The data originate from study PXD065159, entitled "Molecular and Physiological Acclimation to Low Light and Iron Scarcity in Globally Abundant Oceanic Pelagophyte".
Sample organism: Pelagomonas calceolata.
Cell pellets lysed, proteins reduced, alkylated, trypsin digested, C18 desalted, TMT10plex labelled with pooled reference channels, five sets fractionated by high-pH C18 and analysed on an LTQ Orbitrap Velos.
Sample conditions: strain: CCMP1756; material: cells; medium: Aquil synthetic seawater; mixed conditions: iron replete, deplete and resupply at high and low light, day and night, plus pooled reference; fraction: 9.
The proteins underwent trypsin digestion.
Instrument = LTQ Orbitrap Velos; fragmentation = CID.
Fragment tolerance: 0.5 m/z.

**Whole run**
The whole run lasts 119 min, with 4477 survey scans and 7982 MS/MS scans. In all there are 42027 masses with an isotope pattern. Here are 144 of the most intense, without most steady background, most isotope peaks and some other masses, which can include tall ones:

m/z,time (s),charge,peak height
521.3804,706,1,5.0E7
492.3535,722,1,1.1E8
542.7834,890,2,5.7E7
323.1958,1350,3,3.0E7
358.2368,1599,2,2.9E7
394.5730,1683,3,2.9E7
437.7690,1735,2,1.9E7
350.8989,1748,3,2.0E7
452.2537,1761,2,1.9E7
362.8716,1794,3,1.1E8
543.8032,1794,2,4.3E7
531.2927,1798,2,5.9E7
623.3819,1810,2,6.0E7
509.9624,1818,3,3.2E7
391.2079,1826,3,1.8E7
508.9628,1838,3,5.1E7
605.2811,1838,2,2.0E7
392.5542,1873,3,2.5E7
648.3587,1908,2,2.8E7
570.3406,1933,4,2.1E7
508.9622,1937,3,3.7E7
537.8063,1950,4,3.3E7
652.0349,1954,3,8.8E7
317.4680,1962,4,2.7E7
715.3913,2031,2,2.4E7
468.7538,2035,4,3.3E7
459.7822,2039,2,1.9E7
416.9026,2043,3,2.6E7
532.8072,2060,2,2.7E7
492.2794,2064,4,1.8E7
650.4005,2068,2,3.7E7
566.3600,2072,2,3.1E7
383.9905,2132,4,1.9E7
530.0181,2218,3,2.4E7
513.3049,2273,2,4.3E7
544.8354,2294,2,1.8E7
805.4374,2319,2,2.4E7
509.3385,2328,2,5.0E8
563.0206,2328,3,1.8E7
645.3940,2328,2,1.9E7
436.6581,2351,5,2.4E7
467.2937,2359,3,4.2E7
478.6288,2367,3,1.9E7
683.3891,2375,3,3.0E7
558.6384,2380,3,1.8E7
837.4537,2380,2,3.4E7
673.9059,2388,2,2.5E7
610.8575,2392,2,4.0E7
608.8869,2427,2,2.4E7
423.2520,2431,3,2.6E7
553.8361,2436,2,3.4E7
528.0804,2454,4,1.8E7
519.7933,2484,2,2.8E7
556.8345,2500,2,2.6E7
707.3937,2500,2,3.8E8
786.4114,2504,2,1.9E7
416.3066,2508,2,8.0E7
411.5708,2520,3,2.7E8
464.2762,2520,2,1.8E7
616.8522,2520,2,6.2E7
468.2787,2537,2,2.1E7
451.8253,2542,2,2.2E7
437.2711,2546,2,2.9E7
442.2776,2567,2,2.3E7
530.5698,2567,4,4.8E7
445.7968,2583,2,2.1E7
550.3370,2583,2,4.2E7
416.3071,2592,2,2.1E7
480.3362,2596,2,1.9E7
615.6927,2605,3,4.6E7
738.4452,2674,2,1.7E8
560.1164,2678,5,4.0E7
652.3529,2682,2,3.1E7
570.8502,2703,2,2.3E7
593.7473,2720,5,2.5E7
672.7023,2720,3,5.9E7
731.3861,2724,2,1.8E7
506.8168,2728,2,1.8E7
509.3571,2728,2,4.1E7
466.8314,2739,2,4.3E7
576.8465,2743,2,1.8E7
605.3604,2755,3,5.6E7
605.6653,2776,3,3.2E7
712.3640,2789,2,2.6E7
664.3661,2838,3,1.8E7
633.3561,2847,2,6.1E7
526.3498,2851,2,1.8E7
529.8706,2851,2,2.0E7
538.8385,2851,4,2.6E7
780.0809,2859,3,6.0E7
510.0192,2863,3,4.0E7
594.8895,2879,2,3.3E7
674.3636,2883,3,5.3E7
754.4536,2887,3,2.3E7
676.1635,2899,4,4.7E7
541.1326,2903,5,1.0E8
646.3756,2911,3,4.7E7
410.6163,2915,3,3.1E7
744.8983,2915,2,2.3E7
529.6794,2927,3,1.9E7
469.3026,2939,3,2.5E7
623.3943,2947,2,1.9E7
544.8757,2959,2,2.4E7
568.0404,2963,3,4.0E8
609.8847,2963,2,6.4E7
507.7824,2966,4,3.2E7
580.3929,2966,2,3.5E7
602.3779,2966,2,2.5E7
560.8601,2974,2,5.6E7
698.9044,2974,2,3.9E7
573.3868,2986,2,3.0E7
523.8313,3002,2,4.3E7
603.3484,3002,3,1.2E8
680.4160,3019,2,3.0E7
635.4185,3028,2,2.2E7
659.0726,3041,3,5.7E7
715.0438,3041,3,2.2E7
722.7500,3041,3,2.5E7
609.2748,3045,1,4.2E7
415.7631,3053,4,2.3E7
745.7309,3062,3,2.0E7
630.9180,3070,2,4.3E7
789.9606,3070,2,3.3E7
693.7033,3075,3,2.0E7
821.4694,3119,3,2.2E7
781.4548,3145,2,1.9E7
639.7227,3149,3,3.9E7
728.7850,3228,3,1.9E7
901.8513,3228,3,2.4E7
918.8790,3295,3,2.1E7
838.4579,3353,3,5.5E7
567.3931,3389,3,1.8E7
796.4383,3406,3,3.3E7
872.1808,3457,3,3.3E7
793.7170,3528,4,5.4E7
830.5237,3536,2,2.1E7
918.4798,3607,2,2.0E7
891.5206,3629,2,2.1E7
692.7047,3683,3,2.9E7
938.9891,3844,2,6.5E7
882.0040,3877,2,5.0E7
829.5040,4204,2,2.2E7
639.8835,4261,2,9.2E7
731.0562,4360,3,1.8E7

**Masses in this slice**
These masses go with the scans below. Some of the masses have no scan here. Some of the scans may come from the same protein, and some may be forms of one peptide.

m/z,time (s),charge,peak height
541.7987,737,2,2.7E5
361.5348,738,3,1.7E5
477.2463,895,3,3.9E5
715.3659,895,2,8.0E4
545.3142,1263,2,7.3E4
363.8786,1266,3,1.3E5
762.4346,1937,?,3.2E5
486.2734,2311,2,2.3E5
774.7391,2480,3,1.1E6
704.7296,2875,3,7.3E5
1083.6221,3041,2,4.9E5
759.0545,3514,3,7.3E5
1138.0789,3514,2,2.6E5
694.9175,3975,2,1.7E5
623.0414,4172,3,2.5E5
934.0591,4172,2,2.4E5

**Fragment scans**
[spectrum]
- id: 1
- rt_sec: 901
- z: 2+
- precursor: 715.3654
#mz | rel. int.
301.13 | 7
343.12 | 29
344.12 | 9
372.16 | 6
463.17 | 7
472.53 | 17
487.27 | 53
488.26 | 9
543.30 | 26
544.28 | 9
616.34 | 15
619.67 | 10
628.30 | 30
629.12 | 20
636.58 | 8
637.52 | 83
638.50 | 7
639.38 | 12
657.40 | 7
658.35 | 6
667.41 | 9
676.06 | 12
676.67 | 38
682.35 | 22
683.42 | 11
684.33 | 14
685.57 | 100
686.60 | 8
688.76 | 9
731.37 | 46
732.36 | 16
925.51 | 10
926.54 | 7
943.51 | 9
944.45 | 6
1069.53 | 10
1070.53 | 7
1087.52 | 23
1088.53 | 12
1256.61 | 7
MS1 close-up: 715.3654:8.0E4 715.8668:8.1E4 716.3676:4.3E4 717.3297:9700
Suggested sequence: (tmt)-AADEDRAEAPR
Estimated probability: 0.99
Could also be: nothing close
From: Uncharacterized protein (PECAL_3P26360, A0A8J2WZQ5)
Fragment annotation: y3 (343.12), y5 (543.30), y8 (943.51), y8 2+ (472.53), b1 (301.13), b2 (372.16), b3 (487.27), b4 (616.34), b5 (731.37), b8 (1087.52), b10 2+ (628.30), y6-NH3 (682.35), y8-H2O (925.51), y8-H2O 2+ (463.17), b8-H2O (1069.53), b3 isotope (488.26), y5 isotope (544.28), y6-NH3 isotope (683.42), b5 isotope (732.36), y8 isotope (944.45), b8 isotope (1088.53)

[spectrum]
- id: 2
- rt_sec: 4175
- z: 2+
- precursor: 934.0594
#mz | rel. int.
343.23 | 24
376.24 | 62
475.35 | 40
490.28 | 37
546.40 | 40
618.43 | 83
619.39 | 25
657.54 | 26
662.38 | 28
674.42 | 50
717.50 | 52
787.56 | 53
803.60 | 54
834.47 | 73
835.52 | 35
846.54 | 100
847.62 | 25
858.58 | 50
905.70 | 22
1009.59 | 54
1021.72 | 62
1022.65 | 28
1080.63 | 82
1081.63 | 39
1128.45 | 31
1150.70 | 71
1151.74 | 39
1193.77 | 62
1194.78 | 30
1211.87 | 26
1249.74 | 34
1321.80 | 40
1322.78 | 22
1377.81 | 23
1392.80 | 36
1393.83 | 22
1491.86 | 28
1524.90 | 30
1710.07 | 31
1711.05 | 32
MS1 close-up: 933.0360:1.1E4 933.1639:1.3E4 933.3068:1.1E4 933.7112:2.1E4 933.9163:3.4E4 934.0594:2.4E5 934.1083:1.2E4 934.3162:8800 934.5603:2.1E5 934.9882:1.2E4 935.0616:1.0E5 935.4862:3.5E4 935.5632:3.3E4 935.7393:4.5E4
Suggested sequence: (tmt)-LFQVEYAIQAVK(tmt)
Estimated probability: 0.99
Could also be: nothing close
From: Proteasome subunit alpha type (PECAL_3P26970, A0A8J2SIG9)
Fragment annotation: y1 (376.24), y2 (475.35), y3 (546.40), y4 (674.42), y5 (787.56), y6 (858.58), y7 (1021.72), y8 (1150.70), y9 (1249.74), y10 (1377.81), y11 (1524.90), b1 (343.23), b2 (490.28), b3 (618.43), b4 (717.50), b5 (846.54), b6 (1009.59), b7 (1080.63), b8 (1193.77), b9 (1321.80), b10 (1392.80), b11 (1491.86), y4-NH3 (657.54), b3 isotope (619.39), b5 isotope (847.62), y7 isotope (1022.65), b7 isotope (1081.63), y8 isotope (1151.74), b8 isotope (1194.78), b9 isotope (1322.78), b10 isotope (1393.83)

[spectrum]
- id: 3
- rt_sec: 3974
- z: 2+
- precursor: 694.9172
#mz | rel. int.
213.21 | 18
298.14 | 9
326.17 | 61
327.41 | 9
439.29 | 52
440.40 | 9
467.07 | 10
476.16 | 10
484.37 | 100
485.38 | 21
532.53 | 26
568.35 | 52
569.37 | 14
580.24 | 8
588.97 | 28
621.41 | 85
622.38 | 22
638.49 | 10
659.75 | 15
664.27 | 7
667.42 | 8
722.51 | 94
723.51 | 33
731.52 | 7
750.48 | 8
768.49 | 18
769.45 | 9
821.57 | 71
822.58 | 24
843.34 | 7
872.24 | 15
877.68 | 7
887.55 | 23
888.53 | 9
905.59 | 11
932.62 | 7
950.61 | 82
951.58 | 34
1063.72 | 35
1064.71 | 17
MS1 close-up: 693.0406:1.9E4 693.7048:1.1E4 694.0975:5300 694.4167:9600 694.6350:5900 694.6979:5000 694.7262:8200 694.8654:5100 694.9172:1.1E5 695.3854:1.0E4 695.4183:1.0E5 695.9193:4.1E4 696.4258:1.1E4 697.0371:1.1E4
Suggested sequence: (ac)-AVLLEVTHPVLR
Estimated probability: 0.99
Could also be: nothing close
From: Uncharacterized protein (PCAL00307_LOCUS123, A0A7S3ZJ03)
Fragment annotation: y4 (484.37), y5 (621.41), y6 (722.51), y7 (821.57), y8 (950.61), y8 2+ (476.16), y9 (1063.72), y9 2+ (532.53), y10 2+ (588.97), y11 2+ (638.49), b2 (213.21), b3 (326.17), b4 (439.29), b5 (568.35), b6 (667.42), b7 (768.49), b8 (905.59), y8-H2O (932.62), y8-H2O 2+ (467.07), b7-H2O (750.48), b8-H2O (887.55), a3 (298.14), a8 (877.68), b4 isotope (440.40), y4 isotope (485.38), b5 isotope (569.37), y5 isotope (622.38), y6 isotope (723.51), b7 isotope (769.45), y7 isotope (822.58), b8-H2O isotope (888.53), y8 isotope (951.58), y9 isotope (1064.71)

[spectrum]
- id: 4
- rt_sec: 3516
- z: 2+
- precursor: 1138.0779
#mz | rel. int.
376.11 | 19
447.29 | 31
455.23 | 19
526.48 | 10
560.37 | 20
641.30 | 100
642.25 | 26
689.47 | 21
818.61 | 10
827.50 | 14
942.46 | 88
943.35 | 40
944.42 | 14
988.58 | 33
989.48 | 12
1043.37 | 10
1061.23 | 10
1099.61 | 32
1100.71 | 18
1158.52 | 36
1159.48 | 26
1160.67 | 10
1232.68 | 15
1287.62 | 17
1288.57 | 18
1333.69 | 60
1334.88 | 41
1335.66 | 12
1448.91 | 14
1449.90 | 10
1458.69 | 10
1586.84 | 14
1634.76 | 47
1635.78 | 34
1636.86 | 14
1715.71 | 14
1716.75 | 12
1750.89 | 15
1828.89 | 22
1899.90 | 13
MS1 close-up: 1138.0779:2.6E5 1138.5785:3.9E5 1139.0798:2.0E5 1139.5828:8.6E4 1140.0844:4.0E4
Suggested sequence: (tmt)-PQADWDTDEGLEEIAK(tmt)
Estimated probability: 0.99
Could also be: nothing close
From: Translocation protein SEC62 (PECAL_2P20360, A0A8J2WWS6)
Fragment annotation: y1 (376.11), y2 (447.29), y3 (560.37), y4 (689.47), y5 (818.61), y7 (988.58), y9 (1232.68), y10 (1333.69), y11 (1448.91), y12 (1634.76), b2 (455.23), b3 (526.48), b4 (641.30), b5 (827.50), b6 (942.46), b7 (1043.37), b8 (1158.52), b9 (1287.62), b12 (1586.84), b13 (1715.71), b14 (1828.89), b15 (1899.90), y8-H2O (1099.61), b4 isotope (642.25), b6 isotope (943.35), y7 isotope (989.48), y8-H2O isotope (1100.71), b8 isotope (1159.48), y10 isotope (1334.88), y11 isotope (1449.90), y12 isotope (1635.78), b13 isotope (1716.75)

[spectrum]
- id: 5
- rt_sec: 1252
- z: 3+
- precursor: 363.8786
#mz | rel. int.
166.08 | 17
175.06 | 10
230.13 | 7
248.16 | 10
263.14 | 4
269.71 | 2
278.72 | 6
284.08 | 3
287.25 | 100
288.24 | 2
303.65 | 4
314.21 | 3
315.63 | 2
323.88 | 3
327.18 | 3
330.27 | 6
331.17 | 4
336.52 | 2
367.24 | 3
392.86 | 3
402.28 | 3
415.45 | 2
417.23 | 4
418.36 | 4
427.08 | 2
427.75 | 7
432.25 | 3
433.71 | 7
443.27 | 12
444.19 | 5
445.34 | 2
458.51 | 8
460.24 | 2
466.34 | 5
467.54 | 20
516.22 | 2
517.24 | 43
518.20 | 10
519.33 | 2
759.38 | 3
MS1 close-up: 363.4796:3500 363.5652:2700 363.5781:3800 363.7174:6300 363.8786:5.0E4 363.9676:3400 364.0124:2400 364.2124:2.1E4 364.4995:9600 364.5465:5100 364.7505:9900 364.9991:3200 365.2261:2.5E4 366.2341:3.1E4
Suggested sequence: (tmt)-TADIERR
Estimated probability: 0.99
Could also be: nothing close
From: Cilia- and flagella-associated protein 91 (PCAL00307_LOCUS7245, A0A7S3ZS08)
Fragment annotation: y1 (175.06), y3 (460.24), y4 2+ (287.25), b2 (402.28), b3 (517.24), b4 2+ (315.63), b6 2+ (458.51), y3-NH3 (443.27), y2 2+ or b1 2+ (166.08), y3-NH3 isotope (444.19), b3 isotope (518.20)

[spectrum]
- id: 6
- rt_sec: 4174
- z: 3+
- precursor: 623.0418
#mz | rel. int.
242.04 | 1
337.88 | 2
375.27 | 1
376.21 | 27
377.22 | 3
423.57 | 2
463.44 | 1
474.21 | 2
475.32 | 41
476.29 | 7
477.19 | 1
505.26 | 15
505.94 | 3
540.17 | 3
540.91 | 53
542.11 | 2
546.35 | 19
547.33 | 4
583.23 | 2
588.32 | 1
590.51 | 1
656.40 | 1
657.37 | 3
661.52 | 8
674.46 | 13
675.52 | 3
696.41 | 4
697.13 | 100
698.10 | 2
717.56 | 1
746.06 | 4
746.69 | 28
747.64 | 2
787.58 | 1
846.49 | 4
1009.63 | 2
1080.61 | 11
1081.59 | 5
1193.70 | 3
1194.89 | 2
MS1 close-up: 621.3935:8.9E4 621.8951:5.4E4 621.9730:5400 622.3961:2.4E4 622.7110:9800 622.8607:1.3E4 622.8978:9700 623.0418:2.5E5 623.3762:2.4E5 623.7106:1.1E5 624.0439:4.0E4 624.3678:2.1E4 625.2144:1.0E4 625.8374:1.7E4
The same neutral mass as scan 2, at another charge and at about the same time. Shared peaks include scan 2's b5, b6, b7, b8, y1, y2, y3 and y4.
Suggested sequence: (tmt)-LFQVEYAIQAVK(tmt)
Estimated probability: 0.99
Could also be: nothing close
From: Proteasome subunit alpha type (PECAL_3P26970, A0A8J2SIG9)
Fragment annotation: y1 (376.21), y2 (475.32), y3 (546.35), y4 (674.46), y4 2+ (337.88), b5 (846.49), b6 (1009.63), b6 2+ (505.26), b7 (1080.61), b7 2+ (540.91), b8 (1193.70), b9 2+ (661.52), b10 2+ (697.13), b11 2+ (746.69), y4-NH3 (657.37), y1 isotope (377.22), y2 isotope (476.29), y3 isotope (547.33), y4 isotope (675.52), b7 isotope (1081.59), b8 isotope (1194.89)

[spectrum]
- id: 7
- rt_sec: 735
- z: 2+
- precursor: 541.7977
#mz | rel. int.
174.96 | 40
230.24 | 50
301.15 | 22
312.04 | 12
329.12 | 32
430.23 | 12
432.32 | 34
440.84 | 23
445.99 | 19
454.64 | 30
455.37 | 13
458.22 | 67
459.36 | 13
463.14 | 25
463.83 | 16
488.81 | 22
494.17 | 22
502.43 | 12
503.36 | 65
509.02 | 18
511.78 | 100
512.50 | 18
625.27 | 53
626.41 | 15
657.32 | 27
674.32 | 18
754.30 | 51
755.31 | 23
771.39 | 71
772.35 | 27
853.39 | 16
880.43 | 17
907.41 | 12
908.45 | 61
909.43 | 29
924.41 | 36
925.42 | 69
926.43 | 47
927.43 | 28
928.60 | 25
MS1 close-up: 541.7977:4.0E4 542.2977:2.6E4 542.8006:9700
Suggested sequence: (tmt)-VEAQNHR
Estimated probability: 0.95
Could also be: nothing close
From: Proteasome subunit alpha type (PECAL_3P26970, A0A8J2SIG9)
Fragment annotation: y1 (174.96), y2 (312.04), y5 (625.27), y6 (754.30), b1 (329.12), b2 (458.22), b4 (657.32), b5 (771.39), b6 (908.45), a1 (301.15), a2 (430.23), a6 (880.43), b2 isotope (459.36), y5 isotope (626.41), y6 isotope (755.31), b5 isotope (772.35), b6 isotope (909.43)

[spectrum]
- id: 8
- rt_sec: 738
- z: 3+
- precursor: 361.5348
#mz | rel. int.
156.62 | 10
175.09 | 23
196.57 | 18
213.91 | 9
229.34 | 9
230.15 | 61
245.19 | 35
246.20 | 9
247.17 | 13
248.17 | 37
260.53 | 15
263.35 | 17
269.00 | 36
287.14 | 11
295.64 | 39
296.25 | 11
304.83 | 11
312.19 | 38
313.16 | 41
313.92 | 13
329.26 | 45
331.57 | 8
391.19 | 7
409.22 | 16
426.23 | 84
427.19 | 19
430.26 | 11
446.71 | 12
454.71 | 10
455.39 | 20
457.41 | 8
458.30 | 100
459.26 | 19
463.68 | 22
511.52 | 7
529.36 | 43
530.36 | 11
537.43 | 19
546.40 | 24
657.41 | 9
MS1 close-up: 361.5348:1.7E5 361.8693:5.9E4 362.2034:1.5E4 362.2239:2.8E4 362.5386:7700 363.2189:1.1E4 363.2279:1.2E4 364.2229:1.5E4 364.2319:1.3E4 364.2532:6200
Same neutral mass as scan 7, at another charge and at about the same time. Shared peaks include scan 7's b2, b4, y1 and y2.
Suggested sequence: (tmt)-VEAQNHR
Estimated probability: 0.99
Could also be: nothing close
From: Proteasome subunit alpha type (PECAL_3P26970, A0A8J2SIG9)
Fragment annotation: y1 (175.09), y2 (312.19), y2 2+ (156.62), y3 (426.23), y5 2+ (313.16), b2 (458.30), b3 (529.36), b4 (657.41), b6 2+ (454.71), y3-NH3 (409.22), a2 (430.26), b1 or b4 2+ (329.26), y3 isotope (427.19), b2 isotope (459.26), b3 isotope (530.36)

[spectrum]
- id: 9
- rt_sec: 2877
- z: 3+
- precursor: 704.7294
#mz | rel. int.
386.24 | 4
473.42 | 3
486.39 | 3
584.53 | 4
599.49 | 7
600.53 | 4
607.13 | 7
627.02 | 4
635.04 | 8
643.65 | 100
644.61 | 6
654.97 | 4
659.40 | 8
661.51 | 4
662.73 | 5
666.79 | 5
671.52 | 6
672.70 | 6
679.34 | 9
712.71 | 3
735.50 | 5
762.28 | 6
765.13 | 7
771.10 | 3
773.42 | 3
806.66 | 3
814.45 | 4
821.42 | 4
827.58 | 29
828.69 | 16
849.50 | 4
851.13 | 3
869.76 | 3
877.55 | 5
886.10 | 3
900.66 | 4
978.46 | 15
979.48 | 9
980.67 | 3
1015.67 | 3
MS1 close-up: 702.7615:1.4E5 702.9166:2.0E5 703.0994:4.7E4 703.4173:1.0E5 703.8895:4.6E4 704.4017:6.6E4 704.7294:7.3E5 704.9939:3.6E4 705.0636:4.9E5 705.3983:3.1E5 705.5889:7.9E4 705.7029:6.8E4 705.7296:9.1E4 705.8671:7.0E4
Suggested sequence: (tmt)-QQLIDNRDQISVLQGR
Estimated probability: 0.99
Could also be: nothing close
From: Uncharacterized protein (PECAL_6P10000, A0A8J2X773)
Fragment annotation: y4 (473.42), y6 (659.40), y8 (900.66), y9 (1015.67), y11 2+ (643.65), b2 (486.39), b3 (599.49), b4 (712.71), b5 (827.58), b8 2+ (607.13), b11 2+ (771.10), b5 isotope (828.69)

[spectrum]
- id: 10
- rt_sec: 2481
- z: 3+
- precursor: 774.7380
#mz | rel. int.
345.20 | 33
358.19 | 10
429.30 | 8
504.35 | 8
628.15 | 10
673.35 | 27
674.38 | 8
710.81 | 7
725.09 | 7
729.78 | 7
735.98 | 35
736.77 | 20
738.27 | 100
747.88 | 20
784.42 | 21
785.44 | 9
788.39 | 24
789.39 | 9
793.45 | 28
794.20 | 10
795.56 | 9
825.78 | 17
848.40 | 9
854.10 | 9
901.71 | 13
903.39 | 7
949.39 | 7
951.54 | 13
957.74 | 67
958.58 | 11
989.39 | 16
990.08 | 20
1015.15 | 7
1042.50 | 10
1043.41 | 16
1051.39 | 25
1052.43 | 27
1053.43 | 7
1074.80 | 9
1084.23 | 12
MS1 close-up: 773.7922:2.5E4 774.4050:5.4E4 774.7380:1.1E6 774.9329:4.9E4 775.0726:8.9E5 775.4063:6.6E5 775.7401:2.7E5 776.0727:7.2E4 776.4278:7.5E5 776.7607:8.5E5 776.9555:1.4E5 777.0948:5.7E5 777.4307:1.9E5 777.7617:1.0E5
Suggested sequence: (tmt)-QVM(ox)EDK(tmt)LTDDNVDVAR
Estimated probability: 0.99
Could also be: nothing close
From: Proteasome subunit alpha type (PECAL_3P26970, A0A8J2SIG9)
Fragment annotation: y3 (345.20), y6 (673.35), y7 (788.39), y8 (903.39), y11 2+ (738.27), y12 2+ (795.56), b1 (358.19), b5 (848.40), b8 2+ (710.81), b10 2+ (825.78), b13 2+ (989.39), b15 2+ (1074.80), a2 (429.30), y6 isotope (674.38), y7 isotope (789.39)

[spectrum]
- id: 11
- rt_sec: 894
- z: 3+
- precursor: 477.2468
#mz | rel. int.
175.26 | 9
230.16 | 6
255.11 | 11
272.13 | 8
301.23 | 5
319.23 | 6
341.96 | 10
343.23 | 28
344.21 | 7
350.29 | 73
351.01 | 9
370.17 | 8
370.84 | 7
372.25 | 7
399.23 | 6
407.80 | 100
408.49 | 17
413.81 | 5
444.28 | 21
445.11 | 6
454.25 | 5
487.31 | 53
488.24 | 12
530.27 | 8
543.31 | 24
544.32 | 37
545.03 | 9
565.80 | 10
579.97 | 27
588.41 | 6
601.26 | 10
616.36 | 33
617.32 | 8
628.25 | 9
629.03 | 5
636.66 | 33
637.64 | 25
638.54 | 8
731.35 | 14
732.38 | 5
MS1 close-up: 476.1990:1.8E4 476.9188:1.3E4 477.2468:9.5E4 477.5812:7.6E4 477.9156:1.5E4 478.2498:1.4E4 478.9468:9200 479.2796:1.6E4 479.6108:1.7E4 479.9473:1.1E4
The same neutral mass as scan 1, in a different charge state and at about the same time. Recurring here: that scan's b1, b2, b3, b4, b5, b10 2+, y3 and y5.
Suggested sequence: (tmt)-AADEDRAEAPR
Estimated probability: 0.99
Could also be: nothing close
From: Uncharacterized protein (PECAL_3P26360, A0A8J2WZQ5)
Fragment annotation: y1 (175.26), y3 (343.23), y5 (543.31), y6 2+ (350.29), y7 2+ (407.80), b1 (301.23), b2 (372.25), b3 (487.31), b4 (616.36), b5 (731.35), b6 2+ (444.28), b8 2+ (544.32), b9 2+ (579.97), b10 2+ (628.25), y2-NH3 (255.11), y4-H2O (454.25), y2 or y5 2+ (272.13), b3 isotope (488.24), b4 isotope (617.32), b5 isotope (732.38)

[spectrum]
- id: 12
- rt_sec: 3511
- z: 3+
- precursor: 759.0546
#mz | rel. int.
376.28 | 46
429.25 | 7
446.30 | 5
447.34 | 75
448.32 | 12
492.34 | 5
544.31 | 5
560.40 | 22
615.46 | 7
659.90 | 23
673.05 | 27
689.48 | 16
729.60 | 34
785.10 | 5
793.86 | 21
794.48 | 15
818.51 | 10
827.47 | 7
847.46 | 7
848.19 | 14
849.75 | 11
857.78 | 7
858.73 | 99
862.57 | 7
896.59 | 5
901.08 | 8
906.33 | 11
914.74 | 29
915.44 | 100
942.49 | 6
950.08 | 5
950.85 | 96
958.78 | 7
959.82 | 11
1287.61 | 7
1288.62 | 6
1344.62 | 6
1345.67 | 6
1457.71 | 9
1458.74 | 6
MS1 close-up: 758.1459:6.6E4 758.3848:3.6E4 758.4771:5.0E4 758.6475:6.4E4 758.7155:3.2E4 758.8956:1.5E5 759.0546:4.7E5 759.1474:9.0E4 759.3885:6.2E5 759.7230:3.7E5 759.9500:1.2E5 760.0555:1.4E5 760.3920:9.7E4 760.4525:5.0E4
The same neutral mass as scan 4, in a different charge state and at about the same time. The peaks in common include that scan's b5, b6, b9, y1, y2, y3, y4 and y5.
Suggested sequence: (tmt)-PQADWDTDEGLEEIAK(tmt)
Estimated probability: 0.99
Could also be: nothing close
From: Translocation protein SEC62 (PECAL_2P20360, A0A8J2WWS6)
Fragment annotation: y1 (376.28), y2 (447.34), y3 (560.40), y4 (689.48), y5 (818.51), b5 (827.47), b6 (942.49), b9 (1287.61), b10 (1344.62), b10 2+ (673.05), b11 (1457.71), b11 2+ (729.60), b12 2+ (793.86), b13 2+ (858.73), b15 2+ (950.85), y2-H2O (429.25), b12-H2O 2+ (785.10), b13-H2O 2+ or b13-NH3 2+ (849.75), b14-H2O 2+ or b14-NH3 2+ (906.33), y2 isotope (448.32), b9 isotope (1288.62), b10 isotope (1345.67), b11 isotope (1458.74)

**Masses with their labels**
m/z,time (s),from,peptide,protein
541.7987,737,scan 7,(tmt)-VEAQNHR,Proteasome subunit alpha type (A0A8J2SIG9)
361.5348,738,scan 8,(tmt)-VEAQNHR,Proteasome subunit alpha type (A0A8J2SIG9)
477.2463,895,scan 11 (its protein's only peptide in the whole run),(tmt)-AADEDRAEAPR,Uncharacterized protein (A0A8J2WZQ5) (rests on one peptide)
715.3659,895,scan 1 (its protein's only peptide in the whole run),(tmt)-AADEDRAEAPR,Uncharacterized protein (A0A8J2WZQ5) (rests on one peptide)
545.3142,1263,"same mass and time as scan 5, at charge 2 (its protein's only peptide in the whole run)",(tmt)-TADIERR,Cilia- and flagella-associated protein 91 (A0A7S3ZS08) (rests on one peptide)
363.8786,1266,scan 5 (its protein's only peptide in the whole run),(tmt)-TADIERR,Cilia- and flagella-associated protein 91 (A0A7S3ZS08) (rests on one peptide)
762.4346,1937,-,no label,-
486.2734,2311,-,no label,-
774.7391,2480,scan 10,(tmt)-QVM(ox)EDK(tmt)LTDDNVDVAR,Proteasome subunit alpha type (A0A8J2SIG9)
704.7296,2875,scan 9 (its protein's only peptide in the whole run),(tmt)-QQLIDNRDQISVLQGR,Uncharacterized protein (A0A8J2X773) (rests on one peptide)
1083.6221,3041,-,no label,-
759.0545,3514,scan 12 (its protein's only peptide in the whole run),(tmt)-PQADWDTDEGLEEIAK(tmt),Translocation protein SEC62 (A0A8J2WWS6) (rests on one peptide)
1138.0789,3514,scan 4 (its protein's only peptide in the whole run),(tmt)-PQADWDTDEGLEEIAK(tmt),Translocation protein SEC62 (A0A8J2WWS6) (rests on one peptide)
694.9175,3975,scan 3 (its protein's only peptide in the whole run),(ac)-AVLLEVTHPVLR,Uncharacterized protein (A0A7S3ZJ03) (rests on one peptide)
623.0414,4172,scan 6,(tmt)-LFQVEYAIQAVK(tmt),Proteasome subunit alpha type (A0A8J2SIG9)
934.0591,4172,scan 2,(tmt)-LFQVEYAIQAVK(tmt),Proteasome subunit alpha type (A0A8J2SIG9)

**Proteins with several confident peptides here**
- Scans 2, 6, 7, 8 and 10: 3 peptides of Proteasome subunit alpha type (PECAL_3P26970, A0A8J2SIG9). These scans cover residues 21-32, 94-100 and 206-221 of its 246 residues.